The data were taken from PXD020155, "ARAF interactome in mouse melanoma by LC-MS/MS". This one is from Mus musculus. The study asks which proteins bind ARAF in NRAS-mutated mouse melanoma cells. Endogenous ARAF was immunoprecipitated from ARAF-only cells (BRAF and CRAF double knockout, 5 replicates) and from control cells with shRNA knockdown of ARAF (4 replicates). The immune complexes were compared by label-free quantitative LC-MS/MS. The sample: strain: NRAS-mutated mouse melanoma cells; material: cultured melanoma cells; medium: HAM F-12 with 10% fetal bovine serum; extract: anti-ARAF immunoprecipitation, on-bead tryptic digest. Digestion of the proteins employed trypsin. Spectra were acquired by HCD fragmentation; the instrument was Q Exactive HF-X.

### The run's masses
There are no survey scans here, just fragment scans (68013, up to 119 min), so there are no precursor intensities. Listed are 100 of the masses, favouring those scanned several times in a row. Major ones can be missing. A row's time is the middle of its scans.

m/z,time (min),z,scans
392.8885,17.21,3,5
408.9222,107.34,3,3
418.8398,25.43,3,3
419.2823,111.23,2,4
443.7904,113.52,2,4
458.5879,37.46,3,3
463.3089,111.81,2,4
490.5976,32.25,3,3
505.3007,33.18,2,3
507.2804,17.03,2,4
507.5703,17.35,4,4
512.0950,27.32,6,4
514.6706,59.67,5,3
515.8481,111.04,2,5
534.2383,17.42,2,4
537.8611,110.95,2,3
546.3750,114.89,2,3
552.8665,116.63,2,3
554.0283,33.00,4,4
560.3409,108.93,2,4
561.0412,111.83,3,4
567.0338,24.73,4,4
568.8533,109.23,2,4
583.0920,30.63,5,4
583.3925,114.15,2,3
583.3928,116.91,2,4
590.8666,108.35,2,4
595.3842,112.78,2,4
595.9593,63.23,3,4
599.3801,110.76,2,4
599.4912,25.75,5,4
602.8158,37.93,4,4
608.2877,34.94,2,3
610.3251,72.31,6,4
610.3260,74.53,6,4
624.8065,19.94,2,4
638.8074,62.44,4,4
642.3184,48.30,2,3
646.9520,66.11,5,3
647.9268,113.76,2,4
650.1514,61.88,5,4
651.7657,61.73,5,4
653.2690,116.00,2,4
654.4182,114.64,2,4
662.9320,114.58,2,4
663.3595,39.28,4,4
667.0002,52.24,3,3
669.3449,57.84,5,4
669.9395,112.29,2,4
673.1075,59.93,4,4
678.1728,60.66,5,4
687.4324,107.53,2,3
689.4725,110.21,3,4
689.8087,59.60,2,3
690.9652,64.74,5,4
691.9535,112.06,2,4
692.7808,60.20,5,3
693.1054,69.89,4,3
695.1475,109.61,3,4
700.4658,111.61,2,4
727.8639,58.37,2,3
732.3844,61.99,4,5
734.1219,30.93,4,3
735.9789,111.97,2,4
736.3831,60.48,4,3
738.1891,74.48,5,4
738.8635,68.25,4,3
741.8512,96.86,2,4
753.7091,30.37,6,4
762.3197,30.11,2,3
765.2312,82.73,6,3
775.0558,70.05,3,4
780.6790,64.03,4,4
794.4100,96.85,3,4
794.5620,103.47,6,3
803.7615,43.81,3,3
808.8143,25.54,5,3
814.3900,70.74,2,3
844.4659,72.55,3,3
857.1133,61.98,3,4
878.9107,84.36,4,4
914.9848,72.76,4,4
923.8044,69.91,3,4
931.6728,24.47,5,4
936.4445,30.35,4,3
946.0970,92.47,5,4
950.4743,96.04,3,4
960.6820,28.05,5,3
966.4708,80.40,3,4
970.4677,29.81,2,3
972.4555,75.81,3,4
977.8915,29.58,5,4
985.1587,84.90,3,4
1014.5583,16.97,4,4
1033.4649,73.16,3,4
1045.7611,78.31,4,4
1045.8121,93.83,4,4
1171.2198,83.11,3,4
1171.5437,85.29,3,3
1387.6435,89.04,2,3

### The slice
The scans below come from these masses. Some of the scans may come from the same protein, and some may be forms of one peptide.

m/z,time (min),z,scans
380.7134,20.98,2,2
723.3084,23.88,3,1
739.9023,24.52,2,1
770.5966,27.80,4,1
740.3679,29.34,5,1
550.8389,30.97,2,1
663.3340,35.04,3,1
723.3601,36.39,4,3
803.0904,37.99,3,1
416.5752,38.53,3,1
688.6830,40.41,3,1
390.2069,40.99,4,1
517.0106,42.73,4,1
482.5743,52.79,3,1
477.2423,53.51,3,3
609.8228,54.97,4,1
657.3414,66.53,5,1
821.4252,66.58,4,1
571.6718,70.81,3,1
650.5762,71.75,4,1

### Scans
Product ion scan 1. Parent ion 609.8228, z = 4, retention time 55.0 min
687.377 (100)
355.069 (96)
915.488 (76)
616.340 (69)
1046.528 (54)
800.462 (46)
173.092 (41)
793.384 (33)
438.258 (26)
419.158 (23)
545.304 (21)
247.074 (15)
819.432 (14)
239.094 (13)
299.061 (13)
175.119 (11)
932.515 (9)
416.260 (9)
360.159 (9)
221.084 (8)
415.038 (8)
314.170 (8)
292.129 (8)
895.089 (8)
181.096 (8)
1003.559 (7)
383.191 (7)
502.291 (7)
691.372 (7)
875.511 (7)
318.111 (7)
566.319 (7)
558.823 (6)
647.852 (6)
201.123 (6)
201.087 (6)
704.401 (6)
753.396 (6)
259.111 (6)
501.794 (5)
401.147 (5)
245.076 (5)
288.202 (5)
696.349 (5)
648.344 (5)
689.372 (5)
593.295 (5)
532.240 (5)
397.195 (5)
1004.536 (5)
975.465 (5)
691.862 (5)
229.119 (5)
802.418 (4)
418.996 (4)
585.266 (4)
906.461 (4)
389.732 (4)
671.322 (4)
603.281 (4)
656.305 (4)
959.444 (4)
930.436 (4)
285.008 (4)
Peak identities: 292.129 b2, 558.823 y10^2, 687.377 y6-17, 704.401 y6, 819.432 y7, 915.488 y8-17, 932.515 y8, 1003.559 y9
Best candidate: YQLEKEDSVEVLAIDNTSVRK
Probability correct: 90%
From: Methylmalonyl-CoA mutase, mitochondrial (Mmut, P16332)

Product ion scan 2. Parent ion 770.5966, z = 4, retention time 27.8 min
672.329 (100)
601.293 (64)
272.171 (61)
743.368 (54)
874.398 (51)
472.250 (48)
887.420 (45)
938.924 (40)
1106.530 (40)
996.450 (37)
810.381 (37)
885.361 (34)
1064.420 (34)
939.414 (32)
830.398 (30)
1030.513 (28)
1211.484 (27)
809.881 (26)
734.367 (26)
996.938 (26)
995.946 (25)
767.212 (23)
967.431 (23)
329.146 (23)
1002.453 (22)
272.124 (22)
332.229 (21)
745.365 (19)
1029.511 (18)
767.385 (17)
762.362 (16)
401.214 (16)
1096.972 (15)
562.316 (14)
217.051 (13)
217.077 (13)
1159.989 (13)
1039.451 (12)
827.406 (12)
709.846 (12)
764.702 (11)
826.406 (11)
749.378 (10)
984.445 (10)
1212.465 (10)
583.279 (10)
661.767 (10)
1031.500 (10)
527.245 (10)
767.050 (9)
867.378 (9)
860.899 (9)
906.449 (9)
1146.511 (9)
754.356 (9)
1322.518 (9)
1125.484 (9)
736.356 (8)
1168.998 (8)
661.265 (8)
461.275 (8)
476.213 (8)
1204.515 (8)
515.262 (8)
Peak identities: 272.124 b3, 272.171 y2, 329.146 int EQA, 401.214 y3, 472.250 y4, 601.293 y5, 672.329 y6, 709.846 b15^2, 736.356 b16-18^2, 743.368 y7, 745.365 b16^2, 809.881 b17^2, 810.381 b17^2 isotope, 830.398 y8, 874.398 b18^2, 887.420 y9, 938.924 b19^2, 967.431 b20^2, 984.445 y10-18, 995.946 b21^2, 996.450 b21^2 isotope, 1002.453 y10, 1039.451 b22^2, 1096.972 b23^2, 1106.530 b11, 1125.484 b24^2, 1146.511 y12, 1159.989 b25-18^2, 1168.998 b25^2, 1204.515 b26^2
Best candidate: AEAVGEQARGHPSAGAEEEGGSDGSAAEAEPR
Probability correct: 99%
From: Eukaryotic translation initiation factor 3 subunit B (Eif3b, Q8JZQ9)

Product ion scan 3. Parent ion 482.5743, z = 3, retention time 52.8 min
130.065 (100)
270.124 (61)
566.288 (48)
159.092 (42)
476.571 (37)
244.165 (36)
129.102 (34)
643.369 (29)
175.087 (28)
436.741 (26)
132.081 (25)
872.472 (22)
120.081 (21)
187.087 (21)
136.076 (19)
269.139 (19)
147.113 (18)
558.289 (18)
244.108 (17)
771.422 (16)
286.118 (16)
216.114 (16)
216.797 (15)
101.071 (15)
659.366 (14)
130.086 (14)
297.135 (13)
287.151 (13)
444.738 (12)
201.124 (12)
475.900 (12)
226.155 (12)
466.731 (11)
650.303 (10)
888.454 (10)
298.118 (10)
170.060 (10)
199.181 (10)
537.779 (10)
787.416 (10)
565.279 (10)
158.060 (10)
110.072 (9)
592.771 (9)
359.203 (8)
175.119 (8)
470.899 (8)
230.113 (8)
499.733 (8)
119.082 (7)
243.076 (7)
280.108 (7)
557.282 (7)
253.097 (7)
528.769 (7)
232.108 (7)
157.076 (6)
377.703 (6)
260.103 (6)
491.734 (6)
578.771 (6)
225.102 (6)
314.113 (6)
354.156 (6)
Peak identities: 101.071 a1, 129.102 y1-18, 130.086 y1-17, 147.113 y1, 159.092 Imm-W, 226.155 y2-18, 244.165 y2, 287.151 a2, 297.135 b2-18, 298.118 b2-17, 354.156 b3-18, 377.703 y6-17^2, 436.741 y7^2, 476.571 p-18^3, 499.733 b8-18^2, 528.769 y8-18^2, 537.779 y8^2, 557.282 y9-18^2, 566.288 y9^2, 592.771 b9-18^2, 643.369 y5, 650.303 b10^2, 771.422 y6, 872.472 y7
Best candidate: QWGW[Oxidation]TQGRWPK
Probability correct: 70%
Other candidates: other (prob. 30%)
From: Large ribosomal subunit protein uL22 (Rpl17, Q9CPR4), if the peptide is right

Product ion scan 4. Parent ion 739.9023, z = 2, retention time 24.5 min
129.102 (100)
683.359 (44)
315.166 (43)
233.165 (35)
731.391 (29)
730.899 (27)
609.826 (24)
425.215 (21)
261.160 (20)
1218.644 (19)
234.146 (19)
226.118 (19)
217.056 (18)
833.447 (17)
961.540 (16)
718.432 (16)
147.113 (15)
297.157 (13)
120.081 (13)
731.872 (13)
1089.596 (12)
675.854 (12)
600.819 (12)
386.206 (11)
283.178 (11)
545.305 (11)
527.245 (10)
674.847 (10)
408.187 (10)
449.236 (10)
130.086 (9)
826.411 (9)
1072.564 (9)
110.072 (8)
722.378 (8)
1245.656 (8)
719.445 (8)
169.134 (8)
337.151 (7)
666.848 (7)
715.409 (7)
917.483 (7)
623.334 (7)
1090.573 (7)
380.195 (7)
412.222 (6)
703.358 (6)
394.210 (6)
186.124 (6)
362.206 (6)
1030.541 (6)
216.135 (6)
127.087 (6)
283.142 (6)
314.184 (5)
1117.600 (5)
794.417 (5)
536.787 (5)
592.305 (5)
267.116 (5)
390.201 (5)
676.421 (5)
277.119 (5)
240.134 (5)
Peak identities: 120.081 Imm-F, 129.102 y1-18, 130.086 y1-17, 147.113 y1, 216.135 y2-18, 233.165 a2, 234.146 y2, 261.160 b2, 277.119 int FE, 362.206 y3, 386.206 int EQK, 390.201 b3, 449.236 y4, 536.787 y9-17^2, 545.305 y9^2, 600.819 y10-18^2, 609.826 y10^2, 623.334 b10^2, 666.848 b11^2, 674.847 y11-17^2, 683.359 y11^2, 730.899 p-18^2, 731.391 p-17^2, 833.447 y7, 917.483 b7, 961.540 y8, 1089.596 y9, 1117.600 b9, 1218.644 y10, 1245.656 b10
Best candidate: IFEQKDRLSQSK
Probability correct: 99%
From: Eukaryotic translation initiation factor 3 subunit B (Eif3b, Q8JZQ9)

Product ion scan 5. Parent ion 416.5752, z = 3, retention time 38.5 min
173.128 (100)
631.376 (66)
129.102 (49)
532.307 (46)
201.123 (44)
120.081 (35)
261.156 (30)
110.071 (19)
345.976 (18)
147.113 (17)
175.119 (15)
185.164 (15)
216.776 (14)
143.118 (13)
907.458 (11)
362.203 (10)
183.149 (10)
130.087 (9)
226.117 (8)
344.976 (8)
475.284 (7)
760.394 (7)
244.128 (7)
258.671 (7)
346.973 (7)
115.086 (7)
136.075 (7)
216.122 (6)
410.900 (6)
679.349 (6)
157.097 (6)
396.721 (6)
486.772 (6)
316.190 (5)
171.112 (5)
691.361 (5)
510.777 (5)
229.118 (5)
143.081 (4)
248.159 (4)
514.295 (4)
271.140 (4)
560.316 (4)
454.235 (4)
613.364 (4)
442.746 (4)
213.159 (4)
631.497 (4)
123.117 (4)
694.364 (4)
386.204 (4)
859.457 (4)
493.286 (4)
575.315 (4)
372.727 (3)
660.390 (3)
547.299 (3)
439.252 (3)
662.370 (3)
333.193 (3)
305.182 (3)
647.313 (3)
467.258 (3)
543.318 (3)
Peak identities: 120.081 Imm-F, 129.102 y1-18, 130.087 y1-17, 147.113 y1, 244.128 y2-17, 261.156 y2, 396.721 y6^2, 410.900 p-17^3, 439.252 b4-17, 454.235 y7^2, 510.777 y8^2, 560.316 y9^2, 679.349 y5, 907.458 y7
Best candidate: KVLDIFRDNK
Probability correct: 99%
From: Deoxynucleoside triphosphate triphosphohydrolase SAMHD1 (Samhd1, Q60710)
Probably co-isolated: SLVGLGGTK, 2+, precursor 416.25. Ions: 201.123 b2, 248.159 y2, 305.182 y3, 362.203 y4, 475.284 y5, 532.307 y6, 631.376 y7

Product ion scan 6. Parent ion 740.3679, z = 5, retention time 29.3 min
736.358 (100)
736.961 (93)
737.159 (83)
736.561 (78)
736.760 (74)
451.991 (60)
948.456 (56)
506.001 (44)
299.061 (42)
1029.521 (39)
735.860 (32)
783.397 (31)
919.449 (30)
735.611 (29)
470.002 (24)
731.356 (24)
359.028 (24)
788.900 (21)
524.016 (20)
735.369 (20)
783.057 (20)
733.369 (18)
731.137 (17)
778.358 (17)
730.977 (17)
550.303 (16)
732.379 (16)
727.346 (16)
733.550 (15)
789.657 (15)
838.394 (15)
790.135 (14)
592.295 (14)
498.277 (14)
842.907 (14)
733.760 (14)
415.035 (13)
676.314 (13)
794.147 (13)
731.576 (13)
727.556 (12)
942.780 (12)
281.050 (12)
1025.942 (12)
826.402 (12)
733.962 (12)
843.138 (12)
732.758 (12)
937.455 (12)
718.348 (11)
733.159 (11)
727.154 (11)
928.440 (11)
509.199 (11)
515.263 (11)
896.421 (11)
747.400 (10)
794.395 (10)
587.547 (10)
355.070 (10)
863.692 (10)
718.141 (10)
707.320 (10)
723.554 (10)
Peak identities: 498.277 y14^3, 509.199 b5-18, 515.263 y10^2, 550.303 y16^3, 736.760 p-18^5, 736.961 p-17^5, 737.159 p-17^5 isotope, 1029.521 y10
Best candidate: EDGN[Ammonia-loss]KPGKEDGNKPGKEDGNGVHVVKPGDTVNDIAK
Probability correct: 15%
Other candidates: EDGNKPGKEDGNKPGKEDGN[Ammonia-loss]GVHVVKPGDTVNDIAK (prob. 15%); EDGNKPGKEDGN[Ammonia-loss]KPGKEDGNGVHVVKPGDTVNDIAK (prob. 10%); other (prob. 60%)
Localization is not certain.
From: Immunoglobulin G-binding protein A (spa, P38507, Staphylococcus aureus), a common contaminant, if the peptide is right

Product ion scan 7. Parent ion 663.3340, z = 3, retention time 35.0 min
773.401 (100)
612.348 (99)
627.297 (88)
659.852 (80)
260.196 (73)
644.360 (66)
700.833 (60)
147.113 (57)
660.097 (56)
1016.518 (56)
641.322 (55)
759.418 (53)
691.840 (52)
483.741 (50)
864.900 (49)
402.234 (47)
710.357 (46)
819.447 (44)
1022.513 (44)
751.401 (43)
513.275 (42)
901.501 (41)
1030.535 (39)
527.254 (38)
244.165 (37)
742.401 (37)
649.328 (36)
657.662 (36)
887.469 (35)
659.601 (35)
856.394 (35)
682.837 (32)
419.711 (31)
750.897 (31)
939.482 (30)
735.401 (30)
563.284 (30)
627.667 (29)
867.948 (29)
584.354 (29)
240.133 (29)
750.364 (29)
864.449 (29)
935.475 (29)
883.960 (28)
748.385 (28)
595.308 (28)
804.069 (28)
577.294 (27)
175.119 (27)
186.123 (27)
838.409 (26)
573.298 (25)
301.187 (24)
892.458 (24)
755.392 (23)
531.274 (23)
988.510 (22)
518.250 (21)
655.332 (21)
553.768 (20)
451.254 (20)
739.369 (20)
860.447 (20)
Peak identities: 147.113 y1, 260.196 y2, 419.711 b7^2, 483.741 b8^2, 518.250 b9-18^2, 527.254 b9^2, 553.768 b10-18^2, 573.298 b5, 627.297 b11^2, 657.662 p-17^3, 700.833 b12^2, 710.357 b6, 735.401 y6, 750.364 b13^2, 838.409 b7, 856.394 b15-17^2, 864.449 y7, 864.900 b15^2, 935.475 y8, 1022.513 y9
Best candidate: SSEIRHQQSAEFVNDLK
Probability correct: 99%
From: Mutated in colorectal cancers (Mcc, E9PWI3)

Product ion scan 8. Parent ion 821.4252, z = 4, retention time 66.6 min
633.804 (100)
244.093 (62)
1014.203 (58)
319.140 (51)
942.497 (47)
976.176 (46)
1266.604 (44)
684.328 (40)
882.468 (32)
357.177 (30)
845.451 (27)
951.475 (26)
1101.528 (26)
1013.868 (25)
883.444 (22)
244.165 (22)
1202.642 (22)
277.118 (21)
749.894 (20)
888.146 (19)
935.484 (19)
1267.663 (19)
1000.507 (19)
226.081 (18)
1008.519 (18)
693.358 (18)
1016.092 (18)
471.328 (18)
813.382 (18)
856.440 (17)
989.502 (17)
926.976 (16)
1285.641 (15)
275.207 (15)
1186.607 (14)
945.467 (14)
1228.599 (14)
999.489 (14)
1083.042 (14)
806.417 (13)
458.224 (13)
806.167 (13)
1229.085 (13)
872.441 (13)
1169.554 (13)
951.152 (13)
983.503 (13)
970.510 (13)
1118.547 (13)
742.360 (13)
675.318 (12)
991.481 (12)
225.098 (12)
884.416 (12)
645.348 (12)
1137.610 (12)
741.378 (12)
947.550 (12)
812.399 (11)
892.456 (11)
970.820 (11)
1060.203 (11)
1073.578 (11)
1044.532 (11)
Peak identities: 226.081 b2-18, 244.093 b2, 275.207 y2, 357.177 b3, 458.224 b4, 471.328 y4, 845.451 y21^3, 888.146 y22^3, 942.497 y23^3, 947.550 y16^2, 976.176 y24^3, 1013.868 y25^3, 1014.203 y25^3 isotope, 1016.092 y17^2, 1137.610 y19^2, 1229.085 b20^2, 1267.663 y21^2
Best candidate: NELTYQMEQDHNLQSVLQERELLPVKK
Probability correct: 90%
From: ATP-dependent RNA helicase A (Dhx9, O70133)

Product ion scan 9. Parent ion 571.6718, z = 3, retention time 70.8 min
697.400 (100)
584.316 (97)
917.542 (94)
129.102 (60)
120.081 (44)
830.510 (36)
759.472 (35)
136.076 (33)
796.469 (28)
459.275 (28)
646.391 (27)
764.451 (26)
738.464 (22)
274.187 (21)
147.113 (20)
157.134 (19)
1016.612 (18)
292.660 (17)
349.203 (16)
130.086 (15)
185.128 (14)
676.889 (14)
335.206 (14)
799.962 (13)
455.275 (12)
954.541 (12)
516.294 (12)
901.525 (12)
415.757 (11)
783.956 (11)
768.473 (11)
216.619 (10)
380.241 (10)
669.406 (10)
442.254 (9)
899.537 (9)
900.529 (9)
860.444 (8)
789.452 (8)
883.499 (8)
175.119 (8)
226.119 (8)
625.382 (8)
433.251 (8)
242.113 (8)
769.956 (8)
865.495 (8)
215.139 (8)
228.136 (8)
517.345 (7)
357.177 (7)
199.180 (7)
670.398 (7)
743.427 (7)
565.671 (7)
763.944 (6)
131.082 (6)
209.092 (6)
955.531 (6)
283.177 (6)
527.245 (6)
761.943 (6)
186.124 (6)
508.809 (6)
Peak identities: 129.102 y1-18, 130.086 y1-17, 147.113 y1, 157.134 int AL-28, 185.128 int AL, 215.139 int LT, 228.136 int VQ, 292.660 b5^2, 349.203 b6^2, 357.177 int VQE, 380.241 y6^2, 415.757 y7^2, 433.251 b8-18^2, 442.254 b8^2, 455.275 b4, 459.275 y8^2, 508.809 y9^2, 517.345 y4, 565.671 p-18^3, 584.316 b5, 646.391 y5, 669.406 a6, 676.889 b12^2, 697.400 b6, 759.472 y6, 768.473 a7, 783.956 b14^2, 796.469 b7, 830.510 y7, 865.495 b8-18, 883.499 b8, 899.537 y8-18, 917.542 y8, 954.541 b9, 1016.612 y9
Best candidate: ARVQELVSALERLTK
Probability correct: 99%
From: Mutated in colorectal cancers (Mcc, E9PWI3)

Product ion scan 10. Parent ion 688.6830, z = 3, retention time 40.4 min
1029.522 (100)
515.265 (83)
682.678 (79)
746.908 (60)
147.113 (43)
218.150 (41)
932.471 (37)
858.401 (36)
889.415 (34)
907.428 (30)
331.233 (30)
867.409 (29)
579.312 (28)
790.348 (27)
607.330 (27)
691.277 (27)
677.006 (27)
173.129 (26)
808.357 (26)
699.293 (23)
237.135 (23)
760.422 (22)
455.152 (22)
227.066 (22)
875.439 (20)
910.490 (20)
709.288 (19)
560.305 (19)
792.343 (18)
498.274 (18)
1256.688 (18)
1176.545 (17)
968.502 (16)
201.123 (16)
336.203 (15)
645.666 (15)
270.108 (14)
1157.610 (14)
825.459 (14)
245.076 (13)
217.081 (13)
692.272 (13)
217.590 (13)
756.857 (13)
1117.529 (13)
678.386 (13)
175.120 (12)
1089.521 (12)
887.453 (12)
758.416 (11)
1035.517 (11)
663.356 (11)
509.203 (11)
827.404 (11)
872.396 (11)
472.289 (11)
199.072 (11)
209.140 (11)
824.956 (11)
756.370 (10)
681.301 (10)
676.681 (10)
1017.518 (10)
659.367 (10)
Peak identities: 147.113 y1, 201.123 y2-17, 209.140 int VH-28, 217.081 a2, 218.150 y2, 227.066 b2-18, 237.135 int VH, 245.076 b2, 270.108 int PGD, 331.233 y3, 336.203 int VHV, 455.152 b5-18, 515.265 y10^2, 560.305 y5, 579.312 y11^2, 607.330 y18^3, 645.666 y19^3, 659.367 y6, 678.386 y13^2, 682.678 p-18^3, 691.277 b7-18, 692.272 b7-17, 709.288 b7, 746.908 y14^2, 760.422 y7, 790.348 b8-18, 808.357 b8, 824.956 y16^2, 825.459 y16^2 isotope, 858.401 b17-18^2, 867.409 b17^2, 875.439 y8, 889.415 b9-18, 907.428 b9, 910.490 y18^2, 932.471 y9, 1017.518 b10-18, 1029.522 y10, 1035.517 b10, 1157.610 y11, 1256.688 y12
Best candidate: EDGNGVHVVKPGDTVNDIAK
Probability correct: 99%
From: Immunoglobulin G-binding protein A (spa, P38507, Staphylococcus aureus), a common contaminant

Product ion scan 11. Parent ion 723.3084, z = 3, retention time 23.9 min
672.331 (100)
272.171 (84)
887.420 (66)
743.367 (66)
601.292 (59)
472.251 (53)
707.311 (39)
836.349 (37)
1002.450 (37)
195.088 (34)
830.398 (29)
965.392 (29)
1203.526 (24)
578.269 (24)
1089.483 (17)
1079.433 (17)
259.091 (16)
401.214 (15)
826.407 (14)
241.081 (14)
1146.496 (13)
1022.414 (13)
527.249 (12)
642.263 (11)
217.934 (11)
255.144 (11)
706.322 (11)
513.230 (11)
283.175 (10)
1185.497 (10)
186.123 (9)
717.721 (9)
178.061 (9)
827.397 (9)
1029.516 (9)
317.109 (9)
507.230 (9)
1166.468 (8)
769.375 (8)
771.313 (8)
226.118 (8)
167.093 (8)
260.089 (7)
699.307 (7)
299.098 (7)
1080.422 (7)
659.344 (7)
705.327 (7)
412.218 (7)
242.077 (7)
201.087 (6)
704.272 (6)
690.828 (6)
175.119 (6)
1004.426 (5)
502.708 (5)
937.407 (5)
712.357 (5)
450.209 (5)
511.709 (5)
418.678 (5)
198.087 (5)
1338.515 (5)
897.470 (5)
Relative to scan 2, the neutral mass is about 911.45 Da lighter. The peaks in common include that scan's y4, y5, y6, y7, y8, y9, y10 and y12. Shifted by that mass, divided by the ion's charge: scan 2's b18^2 to 418.678 (b9^2 here), b20^2 to 511.709 (b11^2 here).
Peak identities: 167.093 a2, 175.119 y1, 195.088 b2, 201.087 int AE, 241.081 int EE-18, 242.077 int GSD-18, 255.144 y2-17, 259.091 int EE, 260.089 int GSD, 272.171 y2, 317.109 int GGSD, 401.214 y3, 418.678 b9^2, 450.209 b5, 472.251 y4, 502.708 b11-18^2, 507.230 b6, 511.709 b11^2, 513.230 int PSAGAE, 578.269 b7, 601.292 y5, 672.331 y6, 704.272 b16-18^2, 707.311 b8, 743.367 y7, 830.398 y8, 836.349 b9, 887.420 y9, 965.392 b10, 1002.450 y10, 1022.414 b11, 1079.433 b12, 1089.483 y11, 1146.496 y12, 1166.468 b13, 1203.526 y13, 1338.515 b15
Best candidate: GHPSAGAEEEGGSDGSAAEAEPR
Probability correct: 99%
From: Eukaryotic translation initiation factor 3 subunit B (Eif3b, Q8JZQ9)

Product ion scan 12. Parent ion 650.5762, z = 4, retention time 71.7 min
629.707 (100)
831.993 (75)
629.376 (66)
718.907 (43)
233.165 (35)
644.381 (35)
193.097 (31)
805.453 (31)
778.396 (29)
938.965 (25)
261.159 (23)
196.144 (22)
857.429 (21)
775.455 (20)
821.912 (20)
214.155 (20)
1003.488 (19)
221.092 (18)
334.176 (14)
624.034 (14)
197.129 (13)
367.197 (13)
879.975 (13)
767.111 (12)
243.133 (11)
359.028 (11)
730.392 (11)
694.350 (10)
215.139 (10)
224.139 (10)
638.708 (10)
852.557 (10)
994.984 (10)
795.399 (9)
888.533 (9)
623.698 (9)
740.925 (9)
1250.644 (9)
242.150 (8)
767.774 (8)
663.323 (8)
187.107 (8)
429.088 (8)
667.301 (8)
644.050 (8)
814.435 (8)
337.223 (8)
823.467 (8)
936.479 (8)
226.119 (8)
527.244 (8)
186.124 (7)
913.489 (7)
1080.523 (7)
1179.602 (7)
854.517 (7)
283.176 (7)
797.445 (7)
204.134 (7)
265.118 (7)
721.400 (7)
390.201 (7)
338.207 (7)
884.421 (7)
Peak identities: 193.097 a2, 221.092 b2, 334.176 b3, 367.197 y3, 390.201 int FLE, 667.301 y6, 694.350 y13^2, 778.396 y15^2, 795.399 y7, 821.912 y16^2, 857.429 y17^2, 938.965 y18^2, 1003.488 y19^2, 1080.523 y10, 1179.602 y11, 1250.644 y12
Best candidate: GYIFLEYASPAHAVDAVKNADGYK
Probability correct: 98%
From: Eukaryotic translation initiation factor 3 subunit B (Eif3b, Q8JZQ9)

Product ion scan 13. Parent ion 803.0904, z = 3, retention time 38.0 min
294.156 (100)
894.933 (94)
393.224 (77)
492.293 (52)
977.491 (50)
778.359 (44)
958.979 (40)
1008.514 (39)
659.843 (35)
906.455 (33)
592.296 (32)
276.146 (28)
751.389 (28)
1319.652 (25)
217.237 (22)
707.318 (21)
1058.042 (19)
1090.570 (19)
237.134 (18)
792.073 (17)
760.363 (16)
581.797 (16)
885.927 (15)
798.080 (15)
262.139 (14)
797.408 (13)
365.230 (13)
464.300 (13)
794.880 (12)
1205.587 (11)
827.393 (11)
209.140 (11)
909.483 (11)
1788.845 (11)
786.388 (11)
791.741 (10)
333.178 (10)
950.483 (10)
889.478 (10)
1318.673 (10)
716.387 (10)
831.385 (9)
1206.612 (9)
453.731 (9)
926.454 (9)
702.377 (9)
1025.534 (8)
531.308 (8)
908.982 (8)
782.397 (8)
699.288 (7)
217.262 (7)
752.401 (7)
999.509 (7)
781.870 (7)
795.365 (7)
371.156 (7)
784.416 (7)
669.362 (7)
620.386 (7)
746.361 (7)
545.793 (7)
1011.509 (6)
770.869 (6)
Peak identities: 262.139 y2, 276.146 b3-18, 294.156 b3, 333.178 y3, 365.230 a4, 371.156 int PGDT, 393.224 b4, 464.300 a5, 492.293 b5, 592.296 y6, 620.386 b6, 659.843 b13^2, 716.387 b14^2, 751.389 y15-17^2, 797.408 p-17^3, 885.927 y18-17^2, 889.478 b9, 999.509 y20-17^2, 1318.673 b13
Best candidate: GVHVVKPGDTVNDIAKANGTTADK
Probability correct: 90%
From: Immunoglobulin G-binding protein A (spa, P38507, Staphylococcus aureus), a common contaminant

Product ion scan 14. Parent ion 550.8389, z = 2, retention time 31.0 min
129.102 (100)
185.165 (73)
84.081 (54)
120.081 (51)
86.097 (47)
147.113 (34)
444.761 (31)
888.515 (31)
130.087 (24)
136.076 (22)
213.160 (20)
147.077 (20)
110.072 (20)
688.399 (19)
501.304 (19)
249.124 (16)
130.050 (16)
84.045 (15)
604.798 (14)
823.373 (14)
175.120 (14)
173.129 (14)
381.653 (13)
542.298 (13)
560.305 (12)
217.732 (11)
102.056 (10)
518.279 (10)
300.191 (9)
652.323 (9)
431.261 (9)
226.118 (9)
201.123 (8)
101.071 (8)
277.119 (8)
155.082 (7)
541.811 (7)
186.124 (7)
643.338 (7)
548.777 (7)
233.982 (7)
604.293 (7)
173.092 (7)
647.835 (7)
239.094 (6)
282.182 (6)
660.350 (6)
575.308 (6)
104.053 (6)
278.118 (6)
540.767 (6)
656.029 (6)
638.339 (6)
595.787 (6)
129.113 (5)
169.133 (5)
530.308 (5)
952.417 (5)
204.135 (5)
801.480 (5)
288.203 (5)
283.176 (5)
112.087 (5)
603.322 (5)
Peak identities: 84.045 Imm-E-18, 84.081 Imm-K-17, 86.097 Imm-L/I, 102.056 Imm-E, 129.102 y1-18, 130.087 y1-17, 147.113 y1, 185.165 a2, 213.160 b2, 282.182 b3-18, 300.191 b3, 431.261 y4, 444.761 y8^2, 501.304 y9^2, 542.298 y5-18, 560.305 y5, 688.399 y6, 801.480 y7, 888.515 y8
Best candidate: VISLKEANVK
Probability correct: 99%
From: Mitochondrial import receptor subunit TOM70 (Tomm70, Q9CZW5)

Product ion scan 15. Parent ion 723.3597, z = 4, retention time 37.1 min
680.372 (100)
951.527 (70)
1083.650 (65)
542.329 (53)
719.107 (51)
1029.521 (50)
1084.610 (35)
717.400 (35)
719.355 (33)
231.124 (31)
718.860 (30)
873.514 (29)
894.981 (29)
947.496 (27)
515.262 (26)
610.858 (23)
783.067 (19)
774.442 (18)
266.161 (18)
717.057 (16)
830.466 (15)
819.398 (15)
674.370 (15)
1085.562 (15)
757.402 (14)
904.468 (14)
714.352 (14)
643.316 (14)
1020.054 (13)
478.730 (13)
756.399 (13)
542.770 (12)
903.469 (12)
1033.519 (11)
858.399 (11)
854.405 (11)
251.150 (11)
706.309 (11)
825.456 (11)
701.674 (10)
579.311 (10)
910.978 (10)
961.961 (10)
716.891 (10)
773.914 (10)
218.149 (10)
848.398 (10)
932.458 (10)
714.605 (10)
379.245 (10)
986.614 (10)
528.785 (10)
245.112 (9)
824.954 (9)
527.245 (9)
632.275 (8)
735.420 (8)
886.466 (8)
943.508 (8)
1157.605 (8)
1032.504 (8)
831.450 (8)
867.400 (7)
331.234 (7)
Relative to scan 10, this peptide measures about 826.38 Da heavier. Shared peaks include that scan's y2, y3, y10, y10^2, y11, y11^2 and y16^2.
Peak identities: 218.149 y2, 331.234 y3, 515.262 y10^2, 527.245 int PGKED, 579.311 y11^2, 718.860 p-18^4, 719.107 p-17^4, 719.355 p-17^4 isotope, 783.067 y23^3, 824.954 y16^2, 825.456 y16^2 isotope, 858.399 b17-18^2, 867.400 b17^2, 910.978 y18^2, 1029.521 y10, 1157.605 y11
Best candidate: EDGNKPGKEDGN[Deamidated]GVHVVKPGDTVNDIAK
Probability correct: 80%
Other candidates: other (prob. 20%)
From: Immunoglobulin G-binding protein A (spa, P38507, Staphylococcus aureus), a common contaminant, if the peptide is right

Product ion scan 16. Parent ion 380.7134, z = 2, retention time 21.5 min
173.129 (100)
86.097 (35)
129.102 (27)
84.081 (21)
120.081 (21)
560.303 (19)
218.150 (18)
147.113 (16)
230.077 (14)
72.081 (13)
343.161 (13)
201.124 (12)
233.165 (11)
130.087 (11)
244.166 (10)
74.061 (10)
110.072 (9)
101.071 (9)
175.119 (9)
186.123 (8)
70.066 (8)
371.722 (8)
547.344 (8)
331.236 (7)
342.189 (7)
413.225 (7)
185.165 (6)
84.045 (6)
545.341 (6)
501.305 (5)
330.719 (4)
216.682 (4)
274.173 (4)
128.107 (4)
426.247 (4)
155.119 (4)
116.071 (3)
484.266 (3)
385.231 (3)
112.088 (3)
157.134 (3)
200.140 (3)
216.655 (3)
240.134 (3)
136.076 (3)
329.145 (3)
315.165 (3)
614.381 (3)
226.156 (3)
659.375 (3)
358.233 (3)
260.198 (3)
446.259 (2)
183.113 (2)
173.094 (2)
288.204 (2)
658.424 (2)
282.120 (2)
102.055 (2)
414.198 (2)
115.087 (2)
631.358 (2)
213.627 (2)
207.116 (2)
Relative to scan 10, this peptide measures about 1303.61 Da lighter. The peaks in common include scan 10's y1, y2, y3, y5 and y6.
Peak identities: 72.081 Imm-V, 74.061 a1, 84.081 Imm-K-17, 86.097 Imm-L/I, 129.102 y1-18, 130.087 y1-17, 147.113 y1, 173.129 a2, 183.113 b2-18, 200.140 y2-18, 201.124 b2, 218.150 y2, 230.077 int ND, 315.165 b3, 329.145 int VND, 331.236 y3, 343.161 int NDI, 414.198 int NDIA, 446.259 y4, 560.303 y5, 659.375 y6
Best candidate: TVNDIAK
Probability correct: 99%
From: Immunoglobulin G-binding protein A (spa, P38507, Staphylococcus aureus), a common contaminant

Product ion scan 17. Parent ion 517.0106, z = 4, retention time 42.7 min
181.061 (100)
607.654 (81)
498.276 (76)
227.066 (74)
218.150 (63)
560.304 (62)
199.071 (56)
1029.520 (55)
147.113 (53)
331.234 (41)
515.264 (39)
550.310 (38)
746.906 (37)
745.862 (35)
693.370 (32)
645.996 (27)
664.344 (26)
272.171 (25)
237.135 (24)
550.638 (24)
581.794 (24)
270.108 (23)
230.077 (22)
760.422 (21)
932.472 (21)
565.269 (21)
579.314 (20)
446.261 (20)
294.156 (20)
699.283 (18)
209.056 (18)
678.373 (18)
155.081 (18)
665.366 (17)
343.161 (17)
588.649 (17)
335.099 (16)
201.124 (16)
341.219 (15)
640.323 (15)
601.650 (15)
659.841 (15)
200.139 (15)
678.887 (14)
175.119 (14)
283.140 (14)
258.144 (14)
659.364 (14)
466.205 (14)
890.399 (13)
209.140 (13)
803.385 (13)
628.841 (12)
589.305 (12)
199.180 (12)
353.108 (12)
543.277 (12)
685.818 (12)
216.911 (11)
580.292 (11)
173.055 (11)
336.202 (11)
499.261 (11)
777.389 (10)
Compared with scan 10, this peptide measures about 0.99 Da heavier. The peaks in common include that scan's y5, y7, y9, y10, y10^2, y11^2, y13^2 and y14^2. Shifted by that mass, divided by the ion's charge: scan 10's y18^3 to 607.654, y19^3 to 645.996.
Peak identities: 147.113 y1, 155.081 int PG, 173.055 int DG, 200.139 y2-18, 201.124 y2-17, 209.140 int VH-28, 218.150 y2, 227.066 b2-18, 230.077 int ND, 237.135 int VH, 270.108 int PGD, 294.156 int GVH, 331.234 y3, 336.202 int VHV, 343.161 int NDI, 446.261 y4, 498.276 y14^3, 515.264 y10^2, 543.277 y5-17, 550.310 y16^3, 560.304 y5, 579.314 y11^2, 588.649 y17^3, 607.654 y18^3, 628.841 y12^2, 645.996 y19^3, 678.373 y13^2, 746.906 y14^2, 760.422 y7, 890.399 b9-18, 932.472 y9, 1029.520 y10
Best candidate: EDGN[Deamidated]GVHVVKPGDTVNDIAK
Probability correct: 90%
From: Immunoglobulin G-binding protein A (spa, P38507, Staphylococcus aureus), a common contaminant

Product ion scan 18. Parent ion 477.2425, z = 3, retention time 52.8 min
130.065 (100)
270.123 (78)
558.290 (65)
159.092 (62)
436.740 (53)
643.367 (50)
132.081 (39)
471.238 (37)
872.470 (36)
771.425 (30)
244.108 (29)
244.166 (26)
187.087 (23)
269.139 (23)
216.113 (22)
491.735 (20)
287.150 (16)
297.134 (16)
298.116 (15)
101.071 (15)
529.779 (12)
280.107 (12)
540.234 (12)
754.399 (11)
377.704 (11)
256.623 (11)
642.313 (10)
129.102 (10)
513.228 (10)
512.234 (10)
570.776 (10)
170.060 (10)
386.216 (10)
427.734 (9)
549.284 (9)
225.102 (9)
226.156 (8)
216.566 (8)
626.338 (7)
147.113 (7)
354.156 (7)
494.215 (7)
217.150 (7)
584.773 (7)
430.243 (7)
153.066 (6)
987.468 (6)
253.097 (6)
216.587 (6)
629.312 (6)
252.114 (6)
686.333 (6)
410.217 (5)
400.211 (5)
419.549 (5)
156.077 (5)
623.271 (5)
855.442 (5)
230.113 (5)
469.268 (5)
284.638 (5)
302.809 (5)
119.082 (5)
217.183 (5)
Peak identities: 101.071 a1, 129.102 y1-18, 147.113 y1, 159.092 Imm-W, 216.113 int WG-28, 226.156 y2-18, 230.113 int TQ, 244.108 int WG, 244.166 y2, 287.150 a2, 297.134 b2-18, 298.116 b2-17, 354.156 b3-18, 377.704 y6-17^2, 386.216 y6^2, 400.211 int GRW, 427.734 y7-18^2, 430.243 y3, 436.740 y7^2, 471.238 p-18^3, 491.735 b8-18^2, 529.779 y8^2, 540.234 b4-18, 549.284 y9-18^2, 558.290 y9^2, 584.773 b9-18^2, 626.338 y5-17, 642.313 b10^2, 643.367 y5, 754.399 y6-17, 771.425 y6, 855.442 y7-17, 872.470 y7
Best candidate: QWGWTQGRWPK
Probability correct: 99%
From: Large ribosomal subunit protein uL22 (Rpl17, Q9CPR4)

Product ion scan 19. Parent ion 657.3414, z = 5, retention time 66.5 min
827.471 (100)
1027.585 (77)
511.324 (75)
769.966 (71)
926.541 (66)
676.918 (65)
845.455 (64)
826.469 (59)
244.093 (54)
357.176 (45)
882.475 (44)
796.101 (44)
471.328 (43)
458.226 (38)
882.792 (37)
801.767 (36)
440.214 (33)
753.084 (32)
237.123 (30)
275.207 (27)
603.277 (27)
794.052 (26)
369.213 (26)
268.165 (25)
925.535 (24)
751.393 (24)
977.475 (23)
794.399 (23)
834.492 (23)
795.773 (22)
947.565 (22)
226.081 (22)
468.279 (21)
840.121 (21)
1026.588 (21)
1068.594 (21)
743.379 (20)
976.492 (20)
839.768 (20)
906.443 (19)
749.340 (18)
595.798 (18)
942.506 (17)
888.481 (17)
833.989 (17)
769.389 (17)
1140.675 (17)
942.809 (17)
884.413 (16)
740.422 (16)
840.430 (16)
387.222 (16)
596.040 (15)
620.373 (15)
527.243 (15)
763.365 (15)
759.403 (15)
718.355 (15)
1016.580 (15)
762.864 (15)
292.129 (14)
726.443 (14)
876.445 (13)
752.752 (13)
Same neutral mass as scan 8, at another charge and at about the same time. Recurring here: scan 8's b2, b3, b4, y2, y4, y16^2, y21^3 and y23^3.
Peak identities: 226.081 b2-18, 244.093 b2, 275.207 y2, 357.176 b3, 440.214 b4-18, 458.226 b4, 471.328 y4, 603.277 b5-18, 620.373 y10^2, 676.918 y11^2, 726.443 y12^2, 749.340 b6, 769.966 y13^2, 801.767 y20^3, 833.989 y14^2, 834.492 y14^2 isotope, 845.455 y21^3, 942.506 y23^3, 947.565 y16^2
Best candidate: NELTYQMEQDHNLQSVLQERELLPVKK
Probability correct: 99%
From: ATP-dependent RNA helicase A (Dhx9, O70133)
Probably co-isolated: ATLTVSLDPGPLK, 2+, precursor 656.38. Ions: 387.222 b4, 511.324 y5, 826.469 y8, 925.535 y9, 1026.588 y10

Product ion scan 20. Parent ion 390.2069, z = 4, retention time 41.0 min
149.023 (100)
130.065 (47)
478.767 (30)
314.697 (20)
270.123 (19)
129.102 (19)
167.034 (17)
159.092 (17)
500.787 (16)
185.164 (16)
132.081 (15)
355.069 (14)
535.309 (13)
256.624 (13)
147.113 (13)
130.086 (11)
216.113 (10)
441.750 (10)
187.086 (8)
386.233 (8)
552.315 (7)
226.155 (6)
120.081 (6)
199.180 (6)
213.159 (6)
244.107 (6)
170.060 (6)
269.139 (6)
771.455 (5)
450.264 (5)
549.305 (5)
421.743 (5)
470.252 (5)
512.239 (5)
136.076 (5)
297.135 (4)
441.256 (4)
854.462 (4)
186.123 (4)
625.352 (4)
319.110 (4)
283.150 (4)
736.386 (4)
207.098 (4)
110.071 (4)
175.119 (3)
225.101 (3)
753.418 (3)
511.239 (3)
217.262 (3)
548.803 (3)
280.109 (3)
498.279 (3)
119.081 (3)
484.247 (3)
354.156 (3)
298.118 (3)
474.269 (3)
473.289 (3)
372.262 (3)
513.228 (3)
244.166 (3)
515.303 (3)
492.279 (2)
Relative to scan 18, this peptide measures about 128.09 Da heavier. The peaks in common include scan 18's y1. Moved by the same mass, divided by the ion's charge: scan 18's y2 to 372.262 (y3 here), y5 to 771.455 (y6 here), y6^2 to 450.264 (y7^2 here), y7^2 to 500.787 (y8^2 here).
Peak identities: 129.102 y1-18, 130.086 y1-17, 147.113 y1, 159.092 Imm-W, 297.135 b2-18, 298.118 b2-17, 354.156 b3-18, 372.262 y3, 386.233 y6^2, 441.750 y7-17^2, 450.264 y7^2, 492.279 y8-17^2, 500.787 y8^2, 771.455 y6
Best candidate: QWGWTQGRWPKK
Probability correct: 90%
From: Large ribosomal subunit protein uL22 (Rpl17, Q9CPR4)

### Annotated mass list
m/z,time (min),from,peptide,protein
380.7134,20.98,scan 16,TVNDIAK,"spa of Staphylococcus aureus, a contaminant"
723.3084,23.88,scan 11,GHPSAGAEEEGGSDGSAAEAEPR,Eif3b
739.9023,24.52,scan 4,IFEQKDRLSQSK,Eif3b
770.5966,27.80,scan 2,AEAVGEQARGHPSAGAEEEGGSDGSAAEAEPR,Eif3b
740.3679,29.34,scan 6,EDGN[Ammonia-loss]KPGKEDGNKPGKEDGNGVHVVKPGDTVNDIAK (only a guess),"spa of Staphylococcus aureus, a contaminant, if the peptide is right"
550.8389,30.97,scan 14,VISLKEANVK,Tomm70
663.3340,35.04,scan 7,SSEIRHQQSAEFVNDLK,Mcc
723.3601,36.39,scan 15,EDGNKPGKEDGN[Deamidated]GVHVVKPGDTVNDIAK (uncertain),"spa of Staphylococcus aureus, a contaminant, if the peptide is right"
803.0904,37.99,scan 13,GVHVVKPGDTVNDIAKANGTTADK,"spa of Staphylococcus aureus, a contaminant"
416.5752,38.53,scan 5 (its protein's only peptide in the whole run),KVLDIFRDNK,Samhd1 (rests on one peptide)
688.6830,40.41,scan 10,EDGNGVHVVKPGDTVNDIAK,"spa of Staphylococcus aureus, a contaminant"
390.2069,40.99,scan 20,QWGWTQGRWPKK,Rpl17
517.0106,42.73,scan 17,EDGN[Deamidated]GVHVVKPGDTVNDIAK,"spa of Staphylococcus aureus, a contaminant"
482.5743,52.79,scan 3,QWGW[Oxidation]TQGRWPK (uncertain),"Rpl17, if the peptide is right"
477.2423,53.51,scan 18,QWGWTQGRWPK,Rpl17
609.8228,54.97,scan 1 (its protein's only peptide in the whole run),YQLEKEDSVEVLAIDNTSVRK,Mmut (rests on one peptide)
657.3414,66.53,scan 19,NELTYQMEQDHNLQSVLQERELLPVKK,Dhx9
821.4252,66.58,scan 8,NELTYQMEQDHNLQSVLQERELLPVKK,Dhx9
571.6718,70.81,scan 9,ARVQELVSALERLTK,Mcc
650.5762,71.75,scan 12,GYIFLEYASPAHAVDAVKNADGYK,Eif3b

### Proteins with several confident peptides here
- Scans 2, 4, 11 and 12: 4 peptides of Eukaryotic translation initiation factor 3 subunit B (Eif3b, Q8JZQ9). These scans cover residues 99-130, 220-243 and 719-730 of its 803 residues.
- Scans 7 and 9: 2 peptides of Mutated in colorectal cancers (Mcc, E9PWI3). These scans cover residues 909-940 of its 1003 residues.
- Scans 10, 13, 16 and 17: 3 peptides of Immunoglobulin G-binding protein A (spa, P38507, Staphylococcus aureus), a common contaminant. These scans cover residues 409-436 of its 508 residues. Scans 6 and 15 may belong here too.
- Scans 18 and 20: 2 peptides of Large ribosomal subunit protein uL22 (Rpl17, Q9CPR4). These scans cover residues 75-86 of its 184 residues. Scan 3 may belong here too.